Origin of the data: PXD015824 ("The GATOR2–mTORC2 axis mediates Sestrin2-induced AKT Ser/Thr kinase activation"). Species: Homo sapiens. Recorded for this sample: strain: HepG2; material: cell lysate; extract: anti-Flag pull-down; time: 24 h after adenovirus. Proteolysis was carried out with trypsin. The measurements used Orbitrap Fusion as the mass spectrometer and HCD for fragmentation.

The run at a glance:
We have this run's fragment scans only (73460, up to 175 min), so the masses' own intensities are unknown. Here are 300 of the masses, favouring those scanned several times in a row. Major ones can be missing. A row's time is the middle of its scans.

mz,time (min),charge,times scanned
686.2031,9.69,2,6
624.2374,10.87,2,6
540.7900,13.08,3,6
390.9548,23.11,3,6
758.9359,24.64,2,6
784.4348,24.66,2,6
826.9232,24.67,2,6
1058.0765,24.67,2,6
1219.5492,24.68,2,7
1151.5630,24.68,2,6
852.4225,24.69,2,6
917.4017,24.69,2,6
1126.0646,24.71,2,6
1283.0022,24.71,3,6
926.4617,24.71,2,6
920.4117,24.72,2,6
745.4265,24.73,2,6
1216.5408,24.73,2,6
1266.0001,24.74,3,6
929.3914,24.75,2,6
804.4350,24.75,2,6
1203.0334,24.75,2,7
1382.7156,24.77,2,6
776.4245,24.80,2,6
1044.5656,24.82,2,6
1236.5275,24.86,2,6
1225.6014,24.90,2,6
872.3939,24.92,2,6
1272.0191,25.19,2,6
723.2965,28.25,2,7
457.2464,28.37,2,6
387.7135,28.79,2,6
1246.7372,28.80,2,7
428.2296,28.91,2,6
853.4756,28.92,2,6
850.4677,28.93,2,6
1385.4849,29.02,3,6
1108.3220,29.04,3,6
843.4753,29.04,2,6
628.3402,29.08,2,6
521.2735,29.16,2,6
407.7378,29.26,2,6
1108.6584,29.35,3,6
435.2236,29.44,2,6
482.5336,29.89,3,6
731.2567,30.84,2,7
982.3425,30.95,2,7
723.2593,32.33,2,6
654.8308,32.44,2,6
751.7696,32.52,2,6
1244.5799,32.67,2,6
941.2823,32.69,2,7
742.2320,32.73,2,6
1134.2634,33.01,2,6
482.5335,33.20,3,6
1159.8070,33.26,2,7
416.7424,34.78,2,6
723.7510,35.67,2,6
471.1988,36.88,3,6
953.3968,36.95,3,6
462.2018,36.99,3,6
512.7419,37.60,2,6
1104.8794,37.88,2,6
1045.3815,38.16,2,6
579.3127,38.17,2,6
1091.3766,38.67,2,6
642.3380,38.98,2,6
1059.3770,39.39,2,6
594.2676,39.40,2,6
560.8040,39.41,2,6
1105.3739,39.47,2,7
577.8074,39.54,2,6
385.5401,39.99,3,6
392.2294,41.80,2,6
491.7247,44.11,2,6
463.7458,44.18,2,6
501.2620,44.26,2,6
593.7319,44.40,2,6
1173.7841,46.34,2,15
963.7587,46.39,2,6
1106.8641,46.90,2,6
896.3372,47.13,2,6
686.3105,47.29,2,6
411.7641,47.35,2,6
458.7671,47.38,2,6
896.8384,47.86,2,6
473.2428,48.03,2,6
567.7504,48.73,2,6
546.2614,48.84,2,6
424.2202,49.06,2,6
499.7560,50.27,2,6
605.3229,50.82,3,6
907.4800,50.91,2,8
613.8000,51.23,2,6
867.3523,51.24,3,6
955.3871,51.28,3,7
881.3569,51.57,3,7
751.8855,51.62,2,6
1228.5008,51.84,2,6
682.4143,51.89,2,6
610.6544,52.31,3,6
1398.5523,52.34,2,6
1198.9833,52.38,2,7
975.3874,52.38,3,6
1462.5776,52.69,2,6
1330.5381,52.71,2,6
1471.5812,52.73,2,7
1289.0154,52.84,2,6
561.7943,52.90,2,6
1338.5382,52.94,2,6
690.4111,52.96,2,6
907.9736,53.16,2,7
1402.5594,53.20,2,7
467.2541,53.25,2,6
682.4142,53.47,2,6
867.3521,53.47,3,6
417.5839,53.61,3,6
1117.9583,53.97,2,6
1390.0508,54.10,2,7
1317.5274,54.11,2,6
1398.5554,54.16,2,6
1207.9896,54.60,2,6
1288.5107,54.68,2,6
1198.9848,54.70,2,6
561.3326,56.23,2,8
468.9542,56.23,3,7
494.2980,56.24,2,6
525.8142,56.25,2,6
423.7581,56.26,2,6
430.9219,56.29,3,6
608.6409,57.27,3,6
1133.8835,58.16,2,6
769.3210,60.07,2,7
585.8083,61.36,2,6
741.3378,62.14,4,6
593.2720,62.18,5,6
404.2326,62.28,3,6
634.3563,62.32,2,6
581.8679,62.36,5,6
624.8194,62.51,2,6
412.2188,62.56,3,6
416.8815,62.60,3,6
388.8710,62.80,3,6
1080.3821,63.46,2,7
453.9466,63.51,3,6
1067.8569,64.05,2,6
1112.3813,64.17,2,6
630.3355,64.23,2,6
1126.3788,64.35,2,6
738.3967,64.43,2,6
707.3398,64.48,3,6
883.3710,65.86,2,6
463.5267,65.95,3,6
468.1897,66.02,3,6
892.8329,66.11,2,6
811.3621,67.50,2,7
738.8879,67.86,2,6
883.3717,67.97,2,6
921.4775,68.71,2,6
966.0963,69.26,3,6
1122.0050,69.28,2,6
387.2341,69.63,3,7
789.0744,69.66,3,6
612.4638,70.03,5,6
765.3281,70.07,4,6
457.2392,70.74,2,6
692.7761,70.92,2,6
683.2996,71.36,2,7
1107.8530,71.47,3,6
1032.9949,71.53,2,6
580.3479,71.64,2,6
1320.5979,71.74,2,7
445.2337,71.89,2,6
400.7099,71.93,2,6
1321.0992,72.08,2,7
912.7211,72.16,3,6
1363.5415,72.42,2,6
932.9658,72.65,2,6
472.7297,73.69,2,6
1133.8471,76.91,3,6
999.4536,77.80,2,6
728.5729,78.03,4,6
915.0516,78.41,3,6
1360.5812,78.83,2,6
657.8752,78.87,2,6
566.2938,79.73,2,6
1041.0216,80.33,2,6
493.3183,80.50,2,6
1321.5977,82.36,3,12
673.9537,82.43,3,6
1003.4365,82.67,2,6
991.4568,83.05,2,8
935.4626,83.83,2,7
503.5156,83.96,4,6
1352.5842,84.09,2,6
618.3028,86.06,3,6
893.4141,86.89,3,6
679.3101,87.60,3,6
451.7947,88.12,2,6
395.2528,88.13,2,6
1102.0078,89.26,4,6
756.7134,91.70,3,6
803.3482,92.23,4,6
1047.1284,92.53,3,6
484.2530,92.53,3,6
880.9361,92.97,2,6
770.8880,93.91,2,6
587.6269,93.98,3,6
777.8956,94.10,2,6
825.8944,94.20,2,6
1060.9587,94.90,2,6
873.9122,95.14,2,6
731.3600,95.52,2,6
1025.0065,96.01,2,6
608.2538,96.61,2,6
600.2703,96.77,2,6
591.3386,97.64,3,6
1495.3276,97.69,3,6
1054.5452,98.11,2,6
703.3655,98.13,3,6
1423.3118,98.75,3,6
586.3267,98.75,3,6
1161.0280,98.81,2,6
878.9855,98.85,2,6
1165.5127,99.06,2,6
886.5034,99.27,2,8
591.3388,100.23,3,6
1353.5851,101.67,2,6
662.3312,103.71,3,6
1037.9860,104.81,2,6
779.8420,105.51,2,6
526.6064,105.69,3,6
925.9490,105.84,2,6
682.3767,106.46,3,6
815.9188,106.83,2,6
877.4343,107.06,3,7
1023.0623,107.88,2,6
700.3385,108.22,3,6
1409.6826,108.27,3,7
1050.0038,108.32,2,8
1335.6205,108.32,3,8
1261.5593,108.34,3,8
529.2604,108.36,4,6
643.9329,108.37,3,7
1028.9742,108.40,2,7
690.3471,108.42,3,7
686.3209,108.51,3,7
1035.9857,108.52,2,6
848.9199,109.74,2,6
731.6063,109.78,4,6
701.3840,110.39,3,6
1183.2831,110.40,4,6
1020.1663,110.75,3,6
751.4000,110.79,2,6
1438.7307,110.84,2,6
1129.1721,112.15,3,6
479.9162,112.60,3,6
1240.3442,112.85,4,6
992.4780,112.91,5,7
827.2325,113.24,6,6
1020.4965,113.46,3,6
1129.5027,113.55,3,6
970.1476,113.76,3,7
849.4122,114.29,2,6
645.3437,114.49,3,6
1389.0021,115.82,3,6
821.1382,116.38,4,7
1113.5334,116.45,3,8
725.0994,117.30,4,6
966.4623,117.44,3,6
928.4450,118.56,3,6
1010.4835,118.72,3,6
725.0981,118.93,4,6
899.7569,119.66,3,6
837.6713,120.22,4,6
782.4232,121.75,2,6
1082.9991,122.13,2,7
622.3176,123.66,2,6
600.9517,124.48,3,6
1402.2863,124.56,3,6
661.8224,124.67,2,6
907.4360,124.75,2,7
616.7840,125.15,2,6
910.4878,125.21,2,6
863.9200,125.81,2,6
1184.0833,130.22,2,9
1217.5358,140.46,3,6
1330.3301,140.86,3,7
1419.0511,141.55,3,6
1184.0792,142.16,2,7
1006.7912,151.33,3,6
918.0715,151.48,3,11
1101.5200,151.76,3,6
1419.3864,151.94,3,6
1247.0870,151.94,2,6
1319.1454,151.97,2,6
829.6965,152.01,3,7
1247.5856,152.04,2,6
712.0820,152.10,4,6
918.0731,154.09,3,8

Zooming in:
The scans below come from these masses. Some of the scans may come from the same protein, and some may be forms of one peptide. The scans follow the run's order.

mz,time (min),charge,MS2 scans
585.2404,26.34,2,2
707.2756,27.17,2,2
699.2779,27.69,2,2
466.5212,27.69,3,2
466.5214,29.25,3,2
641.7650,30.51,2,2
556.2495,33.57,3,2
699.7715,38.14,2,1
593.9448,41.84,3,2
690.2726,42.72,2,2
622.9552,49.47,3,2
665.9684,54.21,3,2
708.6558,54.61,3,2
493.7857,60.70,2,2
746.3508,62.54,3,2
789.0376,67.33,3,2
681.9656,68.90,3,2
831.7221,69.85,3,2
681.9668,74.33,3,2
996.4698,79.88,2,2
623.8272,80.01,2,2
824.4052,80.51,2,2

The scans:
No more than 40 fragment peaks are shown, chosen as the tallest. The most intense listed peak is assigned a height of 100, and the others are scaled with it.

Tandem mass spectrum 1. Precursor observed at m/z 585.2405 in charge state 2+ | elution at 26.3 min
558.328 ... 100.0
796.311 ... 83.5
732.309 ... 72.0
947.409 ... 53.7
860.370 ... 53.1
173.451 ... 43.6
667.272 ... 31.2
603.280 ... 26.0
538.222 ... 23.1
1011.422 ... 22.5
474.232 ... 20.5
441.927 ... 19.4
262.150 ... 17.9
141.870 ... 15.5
Sequences that fit:
#1 GTSQEEM[Oxidation]ESR, probability 99%
Fragment assignments: y6+ 796.31, y6-CH4SO+ 732.31, y8-CH4SO+ 947.41, y7-CH4SO+ 860.37, y5+ 667.27, y4+ 538.22, y8+ 1011.42, y4-CH4SO+ 474.23, y2+ 262.15

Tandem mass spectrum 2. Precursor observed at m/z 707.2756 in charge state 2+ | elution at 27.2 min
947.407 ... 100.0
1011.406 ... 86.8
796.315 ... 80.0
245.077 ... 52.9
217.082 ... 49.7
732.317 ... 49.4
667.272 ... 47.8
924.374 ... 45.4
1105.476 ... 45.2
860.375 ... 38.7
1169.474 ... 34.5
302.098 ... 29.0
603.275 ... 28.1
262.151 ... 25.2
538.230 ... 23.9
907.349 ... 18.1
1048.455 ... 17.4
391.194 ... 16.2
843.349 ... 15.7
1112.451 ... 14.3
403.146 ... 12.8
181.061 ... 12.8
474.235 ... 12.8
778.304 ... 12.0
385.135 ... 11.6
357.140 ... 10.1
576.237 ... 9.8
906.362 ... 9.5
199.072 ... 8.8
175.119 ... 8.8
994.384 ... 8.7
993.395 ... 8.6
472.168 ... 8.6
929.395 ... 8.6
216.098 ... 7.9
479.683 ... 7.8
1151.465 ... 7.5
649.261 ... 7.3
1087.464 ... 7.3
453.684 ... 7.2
Compared with scan 1, this peptide measures about 244.07 Da heavier. The peaks in common include scan 1's y2+, y4+, y5+, y6+ and y8+.
Sequences that fit:
#1 DEGTSQEEM[Oxidation]ESR, probability 99%
Fragment assignments: y8-CH4SO+ 947.41, y8+ 1011.41, y6+ 796.32, b2+ 245.08, a2+ 217.08, y6-CH4SO+ 732.32, y5+ 667.27, y7+ 924.37, y10-CH4SO+ 1105.48, y7-CH4SO+ 860.38, y10+ 1169.47, b3+ 302.10, y5-CH4SO+ 603.28, y2+ 262.15, y4+ 538.23, y7-NH3+ 907.35, y9-CH4SO+ 1048.46, y3+ 391.19, y9+ 1112.45, b4+ 403.15, y6-H2O+ 778.30, b4-H2O+ 385.14, y10-H2O++ 576.24, y7-H2O+ 906.36, y1+ 175.12, y8-NH3+ 994.38, y8-H2O+ 993.40, b5-H2O+ 472.17, internal-SQ 216.10, y10-H2O+ 1151.47, y5-H2O+ 649.26, y7-H2O++ 453.68

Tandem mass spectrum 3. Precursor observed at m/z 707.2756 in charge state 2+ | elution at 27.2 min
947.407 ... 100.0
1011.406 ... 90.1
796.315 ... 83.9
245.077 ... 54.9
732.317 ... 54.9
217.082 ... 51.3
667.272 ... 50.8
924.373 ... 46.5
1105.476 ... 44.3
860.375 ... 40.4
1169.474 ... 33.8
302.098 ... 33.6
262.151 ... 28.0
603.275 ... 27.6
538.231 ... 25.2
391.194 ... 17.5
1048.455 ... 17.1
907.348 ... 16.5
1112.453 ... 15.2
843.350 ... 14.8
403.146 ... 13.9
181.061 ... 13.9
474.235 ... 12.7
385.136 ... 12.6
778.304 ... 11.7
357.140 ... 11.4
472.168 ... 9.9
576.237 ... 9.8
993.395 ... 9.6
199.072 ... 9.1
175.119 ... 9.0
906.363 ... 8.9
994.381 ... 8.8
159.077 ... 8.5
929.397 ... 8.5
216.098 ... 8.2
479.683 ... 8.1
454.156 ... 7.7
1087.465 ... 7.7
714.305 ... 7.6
Same precursor as scan 2 and at about the same time. Shared peaks include scan 2's y3+, y4+, y5+, y6+, y7+, y8+, y9+ and y10+.
Sequences that fit:
#1 DEGTSQEEM[Oxidation]ESR, probability 99%
Fragment assignments: y8-CH4SO+ 947.41, y8+ 1011.41, y6+ 796.32, b2+ 245.08, y6-CH4SO+ 732.32, a2+ 217.08, y5+ 667.27, y7+ 924.37, y10-CH4SO+ 1105.48, y7-CH4SO+ 860.38, y10+ 1169.47, b3+ 302.10, y2+ 262.15, y5-CH4SO+ 603.28, y4+ 538.23, y3+ 391.19, y9-CH4SO+ 1048.46, y7-NH3+ 907.35, y9+ 1112.45, b4+ 403.15, b4-H2O+ 385.14, y6-H2O+ 778.30, b5-H2O+ 472.17, y10-H2O++ 576.24, y8-H2O+ 993.40, y1+ 175.12, y7-H2O+ 906.36, y8-NH3+ 994.38, internal-GT 159.08, internal-SQ 216.10

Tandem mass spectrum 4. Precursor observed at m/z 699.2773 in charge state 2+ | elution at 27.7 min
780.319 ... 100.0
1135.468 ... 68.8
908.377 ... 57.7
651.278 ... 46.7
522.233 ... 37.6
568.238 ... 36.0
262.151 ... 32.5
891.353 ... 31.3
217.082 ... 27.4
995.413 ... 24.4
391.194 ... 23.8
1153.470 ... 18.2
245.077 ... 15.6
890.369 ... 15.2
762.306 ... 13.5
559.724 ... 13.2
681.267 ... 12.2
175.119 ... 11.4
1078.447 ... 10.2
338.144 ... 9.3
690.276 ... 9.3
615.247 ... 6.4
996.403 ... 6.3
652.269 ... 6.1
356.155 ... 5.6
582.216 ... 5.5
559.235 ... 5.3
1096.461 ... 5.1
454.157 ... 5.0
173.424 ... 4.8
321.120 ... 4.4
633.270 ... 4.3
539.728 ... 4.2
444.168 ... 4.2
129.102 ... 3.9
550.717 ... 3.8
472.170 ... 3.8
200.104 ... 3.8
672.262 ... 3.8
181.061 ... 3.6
Against scan 2, the neutral mass is about 16.00 Da lighter. Recurring here: scan 2's b2+, y1+, y2+ and y3+. Shifted by that mass: that scan's y4+ to 522.23, y5+ to 651.28, y6+ to 780.32, y7+ to 908.38, y8+ to 995.41.
Sequences that fit:
#1 DEGTSQEEMESR, probability 99%
Fragment assignments: y6+ 780.32, y10-H2O+ 1135.47, y7+ 908.38, y5+ 651.28, y4+ 522.23, y10-H2O++ 568.24, y2+ 262.15, y7-NH3+ 891.35, a2+ 217.08, y8+ 995.41, y3+ 391.19, y10+ 1153.47, b2+ 245.08, y7-H2O+ 890.37, y6-H2O+ 762.31, y1+ 175.12, y9-H2O+ 1078.45, precursor-H2O++ 690.28, y9+ 1096.46, y5-H2O+ 633.27, y9-H2O++ 539.73, b5-H2O+ 472.17

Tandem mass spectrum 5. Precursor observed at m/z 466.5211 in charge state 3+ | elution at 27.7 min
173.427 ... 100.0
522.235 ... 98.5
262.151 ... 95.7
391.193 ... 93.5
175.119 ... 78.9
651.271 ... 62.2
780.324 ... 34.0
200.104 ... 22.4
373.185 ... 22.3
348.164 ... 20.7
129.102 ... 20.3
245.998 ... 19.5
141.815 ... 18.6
The same neutral mass as scan 4, in a different charge state and at about the same time. Shared peaks include scan 4's y1+, y2+, y3+, y4+, y5+ and y6+.
Sequences that fit:
#1 DEGTSQEEMESR, probability 99%
Fragment assignments: y4+ 522.24, y2+ 262.15, y3+ 391.19, y1+ 175.12, y5+ 651.27, y6+ 780.32, y3-H2O+ 373.19

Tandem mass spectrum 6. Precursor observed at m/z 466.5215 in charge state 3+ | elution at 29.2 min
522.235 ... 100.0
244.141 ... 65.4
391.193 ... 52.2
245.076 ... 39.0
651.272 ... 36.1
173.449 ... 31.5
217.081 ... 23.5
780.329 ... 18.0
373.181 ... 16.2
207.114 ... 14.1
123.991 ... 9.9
The same precursor as scan 5, but 2 min later. Shared peaks include scan 5's y3+, y4+, y5+ and y6+.
Sequences that fit:
#1 DEGTSQEEMESR, probability 90%
Fragment assignments: y4+ 522.24, y2-H2O+ 244.14, y3+ 391.19, b2+ 245.08, y5+ 651.27, a2+ 217.08, y6+ 780.33, y3-H2O+ 373.18

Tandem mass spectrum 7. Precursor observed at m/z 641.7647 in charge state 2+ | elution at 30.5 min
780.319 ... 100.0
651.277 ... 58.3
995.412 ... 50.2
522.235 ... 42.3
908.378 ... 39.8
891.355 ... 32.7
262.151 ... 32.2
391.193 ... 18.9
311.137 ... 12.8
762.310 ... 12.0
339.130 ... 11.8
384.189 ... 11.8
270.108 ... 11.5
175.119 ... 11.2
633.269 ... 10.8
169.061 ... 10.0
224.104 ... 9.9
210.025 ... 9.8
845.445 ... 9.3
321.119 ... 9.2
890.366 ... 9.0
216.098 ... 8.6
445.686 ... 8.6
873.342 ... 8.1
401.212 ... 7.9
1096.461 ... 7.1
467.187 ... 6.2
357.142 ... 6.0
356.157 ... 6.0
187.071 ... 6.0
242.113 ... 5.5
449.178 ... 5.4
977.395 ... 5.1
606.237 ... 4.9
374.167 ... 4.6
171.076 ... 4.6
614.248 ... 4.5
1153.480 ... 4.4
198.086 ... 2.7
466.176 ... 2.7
Compared with scan 4, the neutral mass is about 115.03 Da lighter. Recurring here: that scan's y3+, y4+, y5+, y6+, y7+, y8+, y9+ and y10+.
Sequences that fit:
#1 EGTSQEEMESR, probability 99%
Fragment assignments: y6+ 780.32, y5+ 651.28, y8+ 995.41, y4+ 522.24, y7+ 908.38, y7-NH3+ 891.36, y2+ 262.15, y3+ 391.19, y6-H2O+ 762.31, b3-H2O+ 270.11, y1+ 175.12, y5-H2O+ 633.27, b2-H2O+ 169.06, y7-H2O+ 890.37, internal-SQ 216.10, y7-H2O++ 445.69, y9+ 1096.46, b4-H2O+ 357.14, b2+ 187.07, y8-H2O+ 977.40, y3-NH3+ 374.17, b6-H2O+ 614.25, y10+ 1153.48, internal-SQ-H2O 198.09

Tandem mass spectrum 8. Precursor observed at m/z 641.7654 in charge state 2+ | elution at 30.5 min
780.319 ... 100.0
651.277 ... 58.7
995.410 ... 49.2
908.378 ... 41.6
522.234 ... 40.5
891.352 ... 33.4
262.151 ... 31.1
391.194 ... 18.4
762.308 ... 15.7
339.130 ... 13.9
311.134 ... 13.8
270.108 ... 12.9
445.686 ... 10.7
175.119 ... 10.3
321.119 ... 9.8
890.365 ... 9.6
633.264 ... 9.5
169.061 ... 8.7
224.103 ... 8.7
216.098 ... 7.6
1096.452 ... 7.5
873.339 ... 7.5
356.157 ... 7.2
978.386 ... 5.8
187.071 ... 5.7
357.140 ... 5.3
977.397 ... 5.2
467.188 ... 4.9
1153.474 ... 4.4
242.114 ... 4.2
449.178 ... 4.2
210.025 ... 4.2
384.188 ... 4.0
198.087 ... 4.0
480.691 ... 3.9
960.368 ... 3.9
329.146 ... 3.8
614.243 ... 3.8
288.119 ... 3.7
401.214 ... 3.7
The same precursor as scan 7 and at about the same time. Recurring here: that scan's y3+, y4+, y5+, y6+, y7+, y8+, y9+ and y10+.
Sequences that fit:
#1 EGTSQEEMESR, probability 99%
Fragment assignments: y6+ 780.32, y5+ 651.28, y8+ 995.41, y7+ 908.38, y4+ 522.23, y7-NH3+ 891.35, y2+ 262.15, y3+ 391.19, y6-H2O+ 762.31, b3-H2O+ 270.11, y7-H2O++ 445.69, y1+ 175.12, y7-H2O+ 890.37, y5-H2O+ 633.26, b2-H2O+ 169.06, internal-SQ 216.10, y9+ 1096.45, y8-NH3+ 978.39, b2+ 187.07, b4-H2O+ 357.14, y8-H2O+ 977.40, y10+ 1153.47, internal-SQ-H2O 198.09, b6-H2O+ 614.24, b3+ 288.12

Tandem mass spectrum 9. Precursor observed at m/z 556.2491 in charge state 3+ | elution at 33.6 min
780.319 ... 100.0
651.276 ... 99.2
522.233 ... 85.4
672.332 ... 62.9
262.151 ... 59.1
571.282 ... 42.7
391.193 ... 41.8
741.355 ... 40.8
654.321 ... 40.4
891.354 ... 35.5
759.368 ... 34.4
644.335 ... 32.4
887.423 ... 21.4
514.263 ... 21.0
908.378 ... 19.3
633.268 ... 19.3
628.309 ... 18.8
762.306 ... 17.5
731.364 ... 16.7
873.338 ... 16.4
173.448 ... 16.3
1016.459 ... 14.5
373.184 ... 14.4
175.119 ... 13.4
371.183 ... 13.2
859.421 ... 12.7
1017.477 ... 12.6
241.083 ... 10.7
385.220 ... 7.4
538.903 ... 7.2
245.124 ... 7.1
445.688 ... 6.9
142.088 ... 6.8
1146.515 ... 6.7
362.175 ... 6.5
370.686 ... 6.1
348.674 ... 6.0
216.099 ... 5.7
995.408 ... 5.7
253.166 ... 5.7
Relative to scan 6, the neutral mass is about 269.18 Da heavier. Recurring here: scan 6's y3+, y4+, y5+ and y6+. Moved by the same mass: scan 6's b2+ to 514.26 (b4+ here).
Sequences that fit:
#1 LRDEGTSQEEMESR, probability 99%
Fragment assignments: y6+ 780.32, y5+ 651.28, y4+ 522.23, b6+ 672.33, y2+ 262.15, b5+ 571.28, y3+ 391.19, b7-H2O+ 741.36, b6-H2O+ 654.32, y7-NH3+ 891.35, b7+ 759.37, a6+ 644.34, b8+ 887.42, b4+ 514.26, y7+ 908.38, y5-H2O+ 633.27, y6-H2O+ 762.31, a7+ 731.36, b9+ 1016.46, y3-H2O+ 373.18, y1+ 175.12, b7-H2O++ 371.18, a8+ 859.42, b3+ 385.22, y2-NH3+ 245.12, y7-H2O++ 445.69, internal-SQ 216.10, y8+ 995.41, b2-NH3+ 253.17

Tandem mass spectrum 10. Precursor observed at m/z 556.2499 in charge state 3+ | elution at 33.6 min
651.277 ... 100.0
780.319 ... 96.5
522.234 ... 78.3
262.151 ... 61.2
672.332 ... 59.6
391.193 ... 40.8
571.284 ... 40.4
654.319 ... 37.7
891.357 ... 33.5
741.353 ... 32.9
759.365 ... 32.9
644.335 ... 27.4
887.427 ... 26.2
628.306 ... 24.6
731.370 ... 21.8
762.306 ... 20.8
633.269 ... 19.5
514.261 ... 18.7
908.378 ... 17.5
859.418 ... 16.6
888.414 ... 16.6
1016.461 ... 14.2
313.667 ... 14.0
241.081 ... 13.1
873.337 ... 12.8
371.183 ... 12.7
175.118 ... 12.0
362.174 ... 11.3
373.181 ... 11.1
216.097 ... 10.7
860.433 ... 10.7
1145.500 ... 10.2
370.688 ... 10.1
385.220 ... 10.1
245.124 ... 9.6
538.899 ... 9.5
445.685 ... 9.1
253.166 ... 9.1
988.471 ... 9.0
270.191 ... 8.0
The same precursor as scan 9 and at about the same time. The peaks in common include that scan's b9+, y1+, y2+, y3+, y4+, y5+, y6+ and y7+.
Sequences that fit:
#1 LRDEGTSQEEMESR, probability 99%
Fragment assignments: y5+ 651.28, y6+ 780.32, y4+ 522.23, y2+ 262.15, b6+ 672.33, y3+ 391.19, b5+ 571.28, b6-H2O+ 654.32, y7-NH3+ 891.36, b7-H2O+ 741.35, b7+ 759.37, a6+ 644.34, b8+ 887.43, a7+ 731.37, y6-H2O+ 762.31, y5-H2O+ 633.27, b4+ 514.26, y7+ 908.38, b9+ 1016.46, b7-H2O++ 371.18, y1+ 175.12, y3-H2O+ 373.18, internal-SQ 216.10, b10+ 1145.50, b3+ 385.22, y2-NH3+ 245.12, y7-H2O++ 445.69, b2-NH3+ 253.17, a9+ 988.47, b2+ 270.19

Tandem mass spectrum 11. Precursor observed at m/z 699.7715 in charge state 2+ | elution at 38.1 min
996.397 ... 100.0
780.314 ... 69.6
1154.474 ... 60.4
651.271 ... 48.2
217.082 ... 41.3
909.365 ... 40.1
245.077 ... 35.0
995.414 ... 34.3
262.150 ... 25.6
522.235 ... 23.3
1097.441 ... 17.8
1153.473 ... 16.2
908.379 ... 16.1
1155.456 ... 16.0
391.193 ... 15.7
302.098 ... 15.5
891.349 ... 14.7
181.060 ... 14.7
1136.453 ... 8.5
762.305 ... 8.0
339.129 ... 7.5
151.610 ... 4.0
Against scan 6, the neutral mass is about 0.99 Da heavier. The peaks in common include scan 6's b2+, y3+, y4+, y5+ and y6+.
Sequences that fit:
#1 DEGTSQ[Deamidated]EEMESR, probability 90%
Fragment assignments: y8+ 996.40, y6+ 780.31, y10+ 1154.47, y5+ 651.27, a2+ 217.08, y7+ 909.37, b2+ 245.08, y2+ 262.15, y4+ 522.24, y9+ 1097.44, y3+ 391.19, b3+ 302.10, y7-H2O+ 891.35, y10-H2O+ 1136.45, y6-H2O+ 762.31

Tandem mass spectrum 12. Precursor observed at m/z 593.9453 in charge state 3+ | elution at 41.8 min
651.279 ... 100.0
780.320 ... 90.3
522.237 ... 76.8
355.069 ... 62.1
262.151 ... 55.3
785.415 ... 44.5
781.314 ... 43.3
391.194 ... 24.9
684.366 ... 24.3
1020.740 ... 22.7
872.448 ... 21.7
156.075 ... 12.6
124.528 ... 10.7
Relative to scan 10, the neutral mass is about 113.09 Da heavier. Shared peaks include that scan's y2+, y3+, y4+, y5+ and y6+. Shifted by that mass: that scan's b5+ to 684.37 (b6+ here), b6+ to 785.42 (b7+ here), b7+ to 872.45 (b8+ here).
Sequences that fit:
#1 LLRDEGTSQEEMESR, probability 99%
Fragment assignments: y5+ 651.28, y6+ 780.32, y4+ 522.24, y2+ 262.15, b7+ 785.42, y3+ 391.19, b6+ 684.37, b8+ 872.45

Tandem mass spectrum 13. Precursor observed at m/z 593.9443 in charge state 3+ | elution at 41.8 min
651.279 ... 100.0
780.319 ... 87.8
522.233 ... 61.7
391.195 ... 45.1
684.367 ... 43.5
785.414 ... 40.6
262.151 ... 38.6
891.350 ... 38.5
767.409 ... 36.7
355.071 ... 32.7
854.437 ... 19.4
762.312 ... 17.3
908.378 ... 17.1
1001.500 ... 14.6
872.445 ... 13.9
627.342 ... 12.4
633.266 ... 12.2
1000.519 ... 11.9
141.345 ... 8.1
Same precursor as scan 12 and at about the same time. Shared peaks include scan 12's b6+, b7+, b8+, y2+, y3+, y4+, y5+ and y6+.
Sequences that fit:
#1 LLRDEGTSQEEMESR, probability 99%
Fragment assignments: y5+ 651.28, y6+ 780.32, y4+ 522.23, y3+ 391.20, b6+ 684.37, b7+ 785.41, y2+ 262.15, y7-NH3+ 891.35, b7-H2O+ 767.41, b8-H2O+ 854.44, y6-H2O+ 762.31, y7+ 908.38, b8+ 872.45, b5+ 627.34, y5-H2O+ 633.27

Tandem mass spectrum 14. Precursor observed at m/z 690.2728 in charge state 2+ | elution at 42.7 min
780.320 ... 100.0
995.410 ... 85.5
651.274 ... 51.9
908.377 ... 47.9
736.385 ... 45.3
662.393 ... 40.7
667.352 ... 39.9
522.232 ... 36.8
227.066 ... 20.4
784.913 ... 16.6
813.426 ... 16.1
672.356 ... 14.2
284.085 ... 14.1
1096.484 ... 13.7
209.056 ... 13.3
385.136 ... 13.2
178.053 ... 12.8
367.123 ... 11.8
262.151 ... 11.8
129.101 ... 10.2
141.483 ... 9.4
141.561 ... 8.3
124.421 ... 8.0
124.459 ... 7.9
Compared with scan 4, the neutral mass is about 18.01 Da lighter. Shared peaks include that scan's y2+, y4+, y5+, y6+, y7+ and y8+. Shifted by that mass: that scan's b2+ to 227.07.
Sequences that fit:
#1 D[Dehydrated]EGTSQEEMESR, probability 70%
#2 DE[Dehydrated]GTSQEEMESR, probability 20%
Fragment assignments (top candidate): y6+ 780.32, y8+ 995.41, y5+ 651.27, y7+ 908.38, y4+ 522.23, b2+ 227.07, b3+ 284.09, b2-H2O+ 209.06, b4+ 385.14, b4-H2O+ 367.12, y2+ 262.15

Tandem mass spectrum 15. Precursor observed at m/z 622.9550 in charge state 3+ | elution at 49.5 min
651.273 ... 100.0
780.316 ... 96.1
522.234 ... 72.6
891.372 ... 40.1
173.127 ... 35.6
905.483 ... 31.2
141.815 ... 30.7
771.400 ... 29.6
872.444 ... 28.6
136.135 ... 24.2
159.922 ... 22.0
Against scan 12, this peptide measures about 87.03 Da heavier. Recurring here: that scan's y4+, y5+ and y6+. Moved by the same mass: that scan's b6+ to 771.40 (b7+ here), b7+ to 872.44 (b8+ here).
Sequences that fit:
#1 SLLRDEGTSQEEMESR, probability 90%
Fragment assignments: y5+ 651.27, y6+ 780.32, y4+ 522.23, a2+ 173.13, b7+ 771.40, b8+ 872.44

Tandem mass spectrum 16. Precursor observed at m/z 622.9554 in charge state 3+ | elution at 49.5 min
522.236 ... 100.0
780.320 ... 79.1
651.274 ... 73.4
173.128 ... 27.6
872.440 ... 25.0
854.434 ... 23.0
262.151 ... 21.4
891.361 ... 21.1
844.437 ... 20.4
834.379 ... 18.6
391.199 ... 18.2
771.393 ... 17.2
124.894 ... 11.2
Same precursor as scan 15 and at about the same time. The peaks in common include scan 15's b7+, b8+, y4+, y5+ and y6+.
Sequences that fit:
#1 SLLRDEGTSQEEMESR, probability 90%
Fragment assignments: y4+ 522.24, y6+ 780.32, y5+ 651.27, a2+ 173.13, b8+ 872.44, b8-H2O+ 854.43, y2+ 262.15, y7-NH3+ 891.36, y3+ 391.20, b7+ 771.39

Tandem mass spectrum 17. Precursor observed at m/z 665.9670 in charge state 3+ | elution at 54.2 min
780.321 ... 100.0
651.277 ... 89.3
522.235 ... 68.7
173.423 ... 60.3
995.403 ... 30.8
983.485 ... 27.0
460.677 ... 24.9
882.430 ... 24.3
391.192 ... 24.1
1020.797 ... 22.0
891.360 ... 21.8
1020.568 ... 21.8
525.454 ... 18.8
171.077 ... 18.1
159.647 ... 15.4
Relative to scan 16, this peptide measures about 129.03 Da heavier. The peaks in common include scan 16's y3+, y4+, y5+ and y6+.
Sequences that fit:
#1 ESLLRDEGTSQEEMESR, probability 90%
Fragment assignments: y6+ 780.32, y5+ 651.28, y4+ 522.24, y8+ 995.40, b9-H2O+ 983.49, b8-H2O+ 882.43, y3+ 391.19, y7-NH3+ 891.36

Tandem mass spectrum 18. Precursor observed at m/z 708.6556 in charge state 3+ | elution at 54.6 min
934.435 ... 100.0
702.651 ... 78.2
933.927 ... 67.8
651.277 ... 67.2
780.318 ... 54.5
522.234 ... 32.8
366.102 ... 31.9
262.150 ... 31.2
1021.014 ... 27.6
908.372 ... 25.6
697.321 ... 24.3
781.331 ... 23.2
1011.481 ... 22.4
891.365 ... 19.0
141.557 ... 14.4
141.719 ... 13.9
Against scan 17, the neutral mass is about 128.07 Da heavier. Recurring here: that scan's y4+, y5+ and y6+.
Sequences that fit:
#1 QESLLRDEGTSQEEMESR, probability 90%
Fragment assignments: y16++ isotope 934.44, precursor-H2O+++ 702.65, y16++ 933.93, y5+ 651.28, y6+ 780.32, y4+ 522.23, y2+ 262.15, y7+ 908.37, b9-NH3+ 1011.48

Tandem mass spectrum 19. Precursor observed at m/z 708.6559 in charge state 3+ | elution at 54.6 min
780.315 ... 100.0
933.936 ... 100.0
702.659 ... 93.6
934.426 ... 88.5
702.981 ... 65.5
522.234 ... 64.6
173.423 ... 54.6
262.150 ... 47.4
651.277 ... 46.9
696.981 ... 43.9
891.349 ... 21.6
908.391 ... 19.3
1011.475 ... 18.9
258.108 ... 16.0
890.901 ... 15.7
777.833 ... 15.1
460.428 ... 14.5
The same precursor as scan 18 and at about the same time. Shared peaks include that scan's y2+, y4+, y5+, y6+, y7+ and y16++.
Sequences that fit:
#1 QESLLRDEGTSQEEMESR, probability 90%
Fragment assignments: y6+ 780.32, y16++ 933.94, precursor-H2O+++ 702.66, precursor-NH3+++ 702.98, y4+ 522.23, y2+ 262.15, y5+ 651.28, y7-NH3+ 891.35, y7+ 908.39, b9-NH3+ 1011.48, b2+ 258.11

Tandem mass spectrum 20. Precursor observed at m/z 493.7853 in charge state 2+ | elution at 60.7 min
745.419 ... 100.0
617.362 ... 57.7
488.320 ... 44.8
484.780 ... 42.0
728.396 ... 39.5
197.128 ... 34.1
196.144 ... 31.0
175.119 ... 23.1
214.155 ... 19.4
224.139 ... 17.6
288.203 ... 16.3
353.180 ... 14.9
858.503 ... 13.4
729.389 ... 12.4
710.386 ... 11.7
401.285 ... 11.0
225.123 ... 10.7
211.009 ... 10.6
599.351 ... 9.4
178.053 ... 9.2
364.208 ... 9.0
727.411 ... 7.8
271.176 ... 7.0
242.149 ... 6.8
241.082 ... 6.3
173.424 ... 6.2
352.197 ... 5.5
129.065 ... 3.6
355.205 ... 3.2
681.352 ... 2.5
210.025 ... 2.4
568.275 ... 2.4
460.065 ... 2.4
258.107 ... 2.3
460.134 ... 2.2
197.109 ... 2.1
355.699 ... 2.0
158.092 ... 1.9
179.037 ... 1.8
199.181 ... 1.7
Sequences that fit:
#1 QLQESLLR, probability 99%
Fragment assignments: y6+ 745.42, y5+ 617.36, y4+ 488.32, precursor-H2O++ 484.78, y6-NH3+ 728.40, y1+ 175.12, a2+ 214.16, b2-H2O+ 224.14, y2+ 288.20, b3-NH3+ 353.18, y7+ 858.50, y3+ 401.29, b2-NH3+ 225.12, y5-H2O+ 599.35, y6-H2O++ 364.21, y6-H2O+ 727.41, y2-NH3+ 271.18, b2+ 242.15, b3-H2O+ 352.20, b6-H2O+ 681.35, b5-H2O+ 568.28, internal-QE 258.11, y1-NH3+ 158.09

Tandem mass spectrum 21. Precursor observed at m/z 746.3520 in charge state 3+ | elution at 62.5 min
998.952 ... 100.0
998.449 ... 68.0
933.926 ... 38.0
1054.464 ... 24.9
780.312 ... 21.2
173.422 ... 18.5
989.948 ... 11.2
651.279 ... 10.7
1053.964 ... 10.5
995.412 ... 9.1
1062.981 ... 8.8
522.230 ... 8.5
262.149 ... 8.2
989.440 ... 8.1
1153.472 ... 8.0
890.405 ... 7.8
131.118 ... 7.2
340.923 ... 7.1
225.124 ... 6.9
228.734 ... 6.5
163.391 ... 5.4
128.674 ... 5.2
Relative to scan 19, this peptide measures about 113.09 Da heavier. Recurring here: scan 19's y2+, y4+, y5+, y6+ and y16++.
Sequences that fit:
#1 LQESLLRDEGTSQEEMESR, probability 99%
Fragment assignments: y17++ isotope 998.95, y17++ 998.45, y16++ 933.93, y18-NH3++ isotope 1054.46, y6+ 780.31, y17-H2O++ isotope 989.95, y5+ 651.28, y18-NH3++ 1053.96, y8+ 995.41, y4+ 522.23, y2+ 262.15, y17-H2O++ 989.44, y10+ 1153.47, y15++ 890.41, b2-NH3+ 225.12

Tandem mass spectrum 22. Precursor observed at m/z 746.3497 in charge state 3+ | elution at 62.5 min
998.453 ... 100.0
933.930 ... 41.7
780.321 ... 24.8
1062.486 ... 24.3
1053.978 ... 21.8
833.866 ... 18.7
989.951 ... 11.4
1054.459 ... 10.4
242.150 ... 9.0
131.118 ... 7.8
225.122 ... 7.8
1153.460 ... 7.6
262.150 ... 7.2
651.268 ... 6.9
Same precursor as scan 21 and at about the same time. Recurring here: that scan's y2+, y5+, y6+, y10+, y16++ and y17++.
Sequences that fit:
#1 LQESLLRDEGTSQEEMESR, probability 90%
Fragment assignments: y17++ 998.45, y16++ 933.93, y6+ 780.32, y18++ 1062.49, y18-NH3++ 1053.98, y14++ 833.87, y17-NH3++ 989.95, b2+ 242.15, b2-NH3+ 225.12, y10+ 1153.46, y2+ 262.15, y5+ 651.27

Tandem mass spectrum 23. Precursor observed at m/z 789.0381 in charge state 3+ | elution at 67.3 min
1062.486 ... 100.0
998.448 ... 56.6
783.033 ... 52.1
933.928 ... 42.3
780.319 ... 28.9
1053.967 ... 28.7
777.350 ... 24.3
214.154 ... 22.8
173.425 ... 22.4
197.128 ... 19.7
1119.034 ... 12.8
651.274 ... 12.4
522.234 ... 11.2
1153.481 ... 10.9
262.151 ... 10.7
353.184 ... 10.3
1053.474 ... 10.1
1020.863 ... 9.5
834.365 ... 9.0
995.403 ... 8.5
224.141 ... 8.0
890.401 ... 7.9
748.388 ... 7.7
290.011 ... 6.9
Relative to scan 21, this peptide measures about 128.06 Da heavier. Recurring here: that scan's y4+, y5+, y6+, y8+, y10+, y15++, y16++ and y17++.
Sequences that fit:
#1 QLQESLLRDEGTSQEEMESR, probability 99%
Fragment assignments: y18++ 1062.49, y17++ 998.45, precursor-H2O+++ 783.03, y16++ 933.93, y6+ 780.32, y18-NH3++ 1053.97, a2+ 214.15, y19++ 1119.03, y5+ 651.27, y4+ 522.23, y10+ 1153.48, y2+ 262.15, b3-NH3+ 353.18, y18-H2O++ 1053.47, y8+ 995.40, b2-H2O+ 224.14, y15++ 890.40

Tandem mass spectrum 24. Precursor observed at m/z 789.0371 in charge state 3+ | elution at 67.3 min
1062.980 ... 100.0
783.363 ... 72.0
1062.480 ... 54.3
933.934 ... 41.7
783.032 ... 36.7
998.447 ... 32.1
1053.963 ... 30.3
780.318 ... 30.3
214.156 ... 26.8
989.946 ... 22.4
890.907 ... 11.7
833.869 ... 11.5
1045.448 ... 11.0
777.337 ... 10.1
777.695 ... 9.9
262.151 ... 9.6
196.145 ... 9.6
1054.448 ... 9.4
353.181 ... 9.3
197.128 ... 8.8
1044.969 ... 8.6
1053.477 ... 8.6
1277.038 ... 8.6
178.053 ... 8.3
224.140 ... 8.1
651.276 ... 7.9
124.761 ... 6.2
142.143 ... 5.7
The same precursor as scan 23 and at about the same time. The peaks in common include scan 23's y2+, y5+, y6+, y16++, y17++ and y18++.
Sequences that fit:
#1 QLQESLLRDEGTSQEEMESR, probability 90%
Fragment assignments: y18++ isotope 1062.98, precursor-NH3+++ 783.36, y18++ 1062.48, y16++ 933.93, precursor-H2O+++ 783.03, y17++ 998.45, y18-NH3++ 1053.96, y6+ 780.32, a2+ 214.16, y14++ 833.87, y2+ 262.15, b3-NH3+ 353.18, y18-H2O++ 1053.48, b2-H2O+ 224.14, y5+ 651.28

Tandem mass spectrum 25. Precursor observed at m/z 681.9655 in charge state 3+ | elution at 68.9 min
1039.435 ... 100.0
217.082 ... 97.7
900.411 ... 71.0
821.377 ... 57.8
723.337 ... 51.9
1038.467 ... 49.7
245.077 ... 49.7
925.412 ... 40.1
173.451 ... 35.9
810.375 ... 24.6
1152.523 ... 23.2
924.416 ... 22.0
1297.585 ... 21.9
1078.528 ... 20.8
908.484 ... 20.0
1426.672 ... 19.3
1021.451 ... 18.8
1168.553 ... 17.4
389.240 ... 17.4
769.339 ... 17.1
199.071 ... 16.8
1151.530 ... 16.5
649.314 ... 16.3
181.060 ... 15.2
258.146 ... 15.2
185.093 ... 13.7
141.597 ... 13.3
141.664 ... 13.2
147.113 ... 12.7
Against scan 6, the neutral mass is about 646.33 Da heavier. Shared peaks include scan 6's b2+. Shifted by that mass: scan 6's y4+ to 1168.55 (y9+ here), y6+ to 1426.67 (y11+ here).
Sequences that fit:
#1 DEGTSQEEMESRFELEK, probability 99%
Fragment assignments: a2+ 217.08, y15++ 900.41, y13++ 821.38, b2+ 245.08, y9-NH3+ isotope 1152.52, y7+ 908.48, y11+ 1426.67, y9+ 1168.55, y3+ 389.24, y12-NH3++ 769.34, y9-NH3+ 1151.53, y10++ 649.31, y2-H2O+ 258.15, y1+ 147.11

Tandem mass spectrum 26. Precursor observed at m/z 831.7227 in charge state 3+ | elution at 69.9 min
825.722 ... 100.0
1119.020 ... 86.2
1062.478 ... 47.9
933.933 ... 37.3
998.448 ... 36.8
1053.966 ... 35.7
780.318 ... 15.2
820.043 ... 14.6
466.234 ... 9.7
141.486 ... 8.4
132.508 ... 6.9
Against scan 23, this peptide measures about 128.05 Da heavier. The peaks in common include scan 23's y6+, y16++, y17++, y18++ and y19++.
Sequences that fit:
#1 QQLQESLLRDEGTSQEEMESR, probability 90%
Fragment assignments: precursor-H2O+++ 825.72, y19++ 1119.02, y18++ 1062.48, y16++ 933.93, y17++ 998.45, y18-NH3++ 1053.97, y6+ 780.32

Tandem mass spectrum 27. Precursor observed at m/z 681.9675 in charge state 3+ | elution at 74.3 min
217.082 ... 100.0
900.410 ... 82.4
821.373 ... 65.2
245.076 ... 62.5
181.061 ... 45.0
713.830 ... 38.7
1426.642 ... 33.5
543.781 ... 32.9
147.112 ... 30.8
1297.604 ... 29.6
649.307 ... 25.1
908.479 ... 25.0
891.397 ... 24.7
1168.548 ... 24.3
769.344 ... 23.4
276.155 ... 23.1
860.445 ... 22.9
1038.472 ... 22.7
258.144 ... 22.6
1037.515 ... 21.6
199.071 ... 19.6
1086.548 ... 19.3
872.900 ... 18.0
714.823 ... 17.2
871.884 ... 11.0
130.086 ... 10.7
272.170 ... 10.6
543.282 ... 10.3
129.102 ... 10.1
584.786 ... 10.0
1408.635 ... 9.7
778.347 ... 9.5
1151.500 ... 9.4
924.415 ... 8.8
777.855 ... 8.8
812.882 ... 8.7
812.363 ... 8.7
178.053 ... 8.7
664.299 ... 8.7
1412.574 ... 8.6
The same precursor as scan 25, but 5 min later. The peaks in common include that scan's b2+, y1+, y7+, y9+, y10++, y11+, y13++ and y15++.
Sequences that fit:
#1 DEGTSQEEMESRFELEK, probability 99%
Fragment assignments: a2+ 217.08, y15++ 900.41, y13++ 821.37, b2+ 245.08, y11++ 713.83, y11+ 1426.64, y1+ 147.11, y10+ 1297.60, y10++ 649.31, y7+ 908.48, y15-H2O++ 891.40, y9+ 1168.55, y12-NH3++ 769.34, y2+ 276.16, y2-H2O+ 258.14, y8+ 1037.52, y14++ 871.88, y1-NH3+ 130.09, y1-H2O+ 129.10, y9++ 584.79, y11-H2O+ 1408.64, y12++ 777.86, y13-H2O++ 812.36

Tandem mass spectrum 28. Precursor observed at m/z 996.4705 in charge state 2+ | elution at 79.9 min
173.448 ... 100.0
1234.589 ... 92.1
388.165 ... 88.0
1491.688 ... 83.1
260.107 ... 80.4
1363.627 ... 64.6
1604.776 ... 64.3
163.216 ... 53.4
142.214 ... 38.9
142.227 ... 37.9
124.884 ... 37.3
Sequences that fit:
#1 MQQLQESLLRDEGTSQE, probability 90%
Fragment assignments: y11+ 1234.59, b3+ 388.17, y13+ 1491.69, b2+ 260.11, y12+ 1363.63, y14+ 1604.78

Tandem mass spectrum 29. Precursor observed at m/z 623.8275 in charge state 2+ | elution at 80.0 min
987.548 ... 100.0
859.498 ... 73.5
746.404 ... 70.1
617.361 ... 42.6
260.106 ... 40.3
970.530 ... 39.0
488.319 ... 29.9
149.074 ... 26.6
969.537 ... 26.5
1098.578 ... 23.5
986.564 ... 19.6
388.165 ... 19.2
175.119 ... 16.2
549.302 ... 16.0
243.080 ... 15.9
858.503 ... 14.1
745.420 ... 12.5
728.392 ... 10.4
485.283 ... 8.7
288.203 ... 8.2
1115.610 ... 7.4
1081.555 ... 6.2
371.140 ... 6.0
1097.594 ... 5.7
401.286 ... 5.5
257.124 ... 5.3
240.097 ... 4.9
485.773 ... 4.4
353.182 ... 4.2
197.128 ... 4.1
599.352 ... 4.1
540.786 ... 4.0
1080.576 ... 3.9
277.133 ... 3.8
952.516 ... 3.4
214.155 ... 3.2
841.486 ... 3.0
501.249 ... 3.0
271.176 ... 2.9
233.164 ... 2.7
Relative to scan 20, the neutral mass is about 260.08 Da heavier. The peaks in common include scan 20's y1+, y2+, y3+, y4+ and y5+.
Sequences that fit:
#1 MQQLQ[Deamidated]ESLLR, probability 99%
Fragment assignments: y8+ 987.55, y6+ 746.40, y5+ 617.36, b2+ 260.11, y4+ 488.32, y8-H2O+ 969.54, y9-NH3+ 1098.58, b3+ 388.17, y1+ 175.12, y9-H2O++ 549.30, b2-NH3+ 243.08, y6-H2O+ 728.39, y2+ 288.20, y9+ 1115.61, b3-NH3+ 371.14, y9-H2O+ 1097.59, y3+ 401.29, internal-QQ 257.12, y5-H2O+ 599.35, y7-H2O+ 841.49, b4+ 501.25, y2-NH3+ 271.18

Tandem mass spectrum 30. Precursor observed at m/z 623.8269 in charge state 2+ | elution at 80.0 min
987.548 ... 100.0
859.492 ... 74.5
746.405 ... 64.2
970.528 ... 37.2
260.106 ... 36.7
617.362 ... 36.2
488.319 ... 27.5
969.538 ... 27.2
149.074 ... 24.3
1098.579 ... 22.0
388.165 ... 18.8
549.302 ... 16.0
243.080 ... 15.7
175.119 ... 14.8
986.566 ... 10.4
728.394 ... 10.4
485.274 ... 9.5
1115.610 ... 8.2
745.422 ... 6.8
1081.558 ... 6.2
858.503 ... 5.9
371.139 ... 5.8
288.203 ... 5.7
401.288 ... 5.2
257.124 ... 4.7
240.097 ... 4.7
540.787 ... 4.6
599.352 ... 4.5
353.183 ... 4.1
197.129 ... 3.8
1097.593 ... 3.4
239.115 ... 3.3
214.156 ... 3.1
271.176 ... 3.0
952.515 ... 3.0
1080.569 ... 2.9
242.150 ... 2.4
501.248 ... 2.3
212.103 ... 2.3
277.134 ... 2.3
Same precursor as scan 29 and at about the same time. The peaks in common include that scan's y1+, y2+, y3+, y4+, y5+, y6+, y8+ and y9+.
Sequences that fit:
#1 MQQLQ[Deamidated]ESLLR, probability 99%
Fragment assignments: y8+ 987.55, y7+ 859.49, y6+ 746.41, y8-NH3+ 970.53, b2+ 260.11, y5+ 617.36, y4+ 488.32, y8-H2O+ 969.54, y9-NH3+ 1098.58, b3+ 388.17, y9-H2O++ 549.30, b2-NH3+ 243.08, y1+ 175.12, y6-H2O+ 728.39, y8-H2O++ 485.27, y9+ 1115.61, b3-NH3+ 371.14, y2+ 288.20, y3+ 401.29, internal-QQ 257.12, y5-H2O+ 599.35, y9-H2O+ 1097.59, internal-QL-CO 214.16, y2-NH3+ 271.18, internal-QL 242.15, b4+ 501.25

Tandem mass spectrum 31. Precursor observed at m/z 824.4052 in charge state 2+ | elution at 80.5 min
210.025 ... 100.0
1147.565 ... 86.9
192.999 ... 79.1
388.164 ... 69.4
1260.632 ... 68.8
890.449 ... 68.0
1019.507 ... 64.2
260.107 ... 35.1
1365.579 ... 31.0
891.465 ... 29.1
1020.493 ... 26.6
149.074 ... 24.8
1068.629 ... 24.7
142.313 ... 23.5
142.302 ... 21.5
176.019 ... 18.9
Compared with scan 28, this peptide measures about 344.13 Da lighter. Recurring here: that scan's b2+ and b3+. Shifted by that mass: that scan's y11+ to 890.45 (y8+ here), y12+ to 1019.51 (y9+ here), y13+ to 1147.57 (y10+ here), y14+ to 1260.63 (y11+ here).
Sequences that fit:
#1 MQQLQESLLRDEGT, probability 90%
Fragment assignments: y10+ 1147.57, b3+ 388.16, y11+ 1260.63, y8+ 890.45, y9+ 1019.51, b2+ 260.11

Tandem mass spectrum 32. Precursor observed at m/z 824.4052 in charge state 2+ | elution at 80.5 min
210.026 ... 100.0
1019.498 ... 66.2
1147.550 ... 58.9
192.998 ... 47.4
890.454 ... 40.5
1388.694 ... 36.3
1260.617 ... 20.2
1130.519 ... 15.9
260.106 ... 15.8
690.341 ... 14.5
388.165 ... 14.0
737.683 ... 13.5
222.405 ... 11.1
Same precursor as scan 31 and at about the same time. Recurring here: that scan's b2+, b3+, y8+, y9+ and y10+.
Sequences that fit:
#1 MQQLQESLLRDEGT, probability 90%
Fragment assignments: y9+ 1019.50, y10+ 1147.55, y8+ 890.45, y12+ 1388.69, y10-NH3+ 1130.52, b2+ 260.11, y6+ 690.34, b3+ 388.17

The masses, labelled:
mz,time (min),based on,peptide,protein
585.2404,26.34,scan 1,GTSQEEM[Oxidation]ESR,SESN2
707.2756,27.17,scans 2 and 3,DEGTSQEEM[Oxidation]ESR,SESN2
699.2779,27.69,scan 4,DEGTSQEEMESR,SESN2
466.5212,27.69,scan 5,DEGTSQEEMESR,SESN2
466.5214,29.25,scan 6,DEGTSQEEMESR,SESN2
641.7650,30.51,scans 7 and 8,EGTSQEEMESR,SESN2
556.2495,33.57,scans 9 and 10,LRDEGTSQEEMESR,SESN2
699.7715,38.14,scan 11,DEGTSQ[Deamidated]EEMESR,SESN2
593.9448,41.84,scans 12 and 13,LLRDEGTSQEEMESR,SESN2
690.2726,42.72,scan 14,D[Dehydrated]EGTSQEEMESR (site uncertain),SESN2
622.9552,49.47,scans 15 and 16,SLLRDEGTSQEEMESR,SESN2
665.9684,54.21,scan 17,ESLLRDEGTSQEEMESR,SESN2
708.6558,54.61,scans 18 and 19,QESLLRDEGTSQEEMESR,SESN2
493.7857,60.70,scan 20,QLQESLLR,SESN2
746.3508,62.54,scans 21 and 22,LQESLLRDEGTSQEEMESR,SESN2
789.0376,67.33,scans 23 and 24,QLQESLLRDEGTSQEEMESR,SESN2
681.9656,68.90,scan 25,DEGTSQEEMESRFELEK,SESN2
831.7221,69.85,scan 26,QQLQESLLRDEGTSQEEMESR,SESN2
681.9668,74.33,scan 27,DEGTSQEEMESRFELEK,SESN2
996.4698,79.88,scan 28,MQQLQESLLRDEGTSQE,SESN2
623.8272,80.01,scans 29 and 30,MQQLQ[Deamidated]ESLLR,SESN2
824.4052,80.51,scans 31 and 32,MQQLQESLLRDEGT,SESN2

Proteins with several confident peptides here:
- Scans 1, 2, 3, 4, 5, 6, 7, 8, 9, 10, 11, 12, 13, 14, 15, 16, 17, 18, 19, 20, 21, 22, 23, 24, 25, 26, 27, 28, 29, 30, 31 and 32: 16 peptides of Sestrin-2 (SESN2, P58004). These scans cover residues 265-291 of its 480 residues.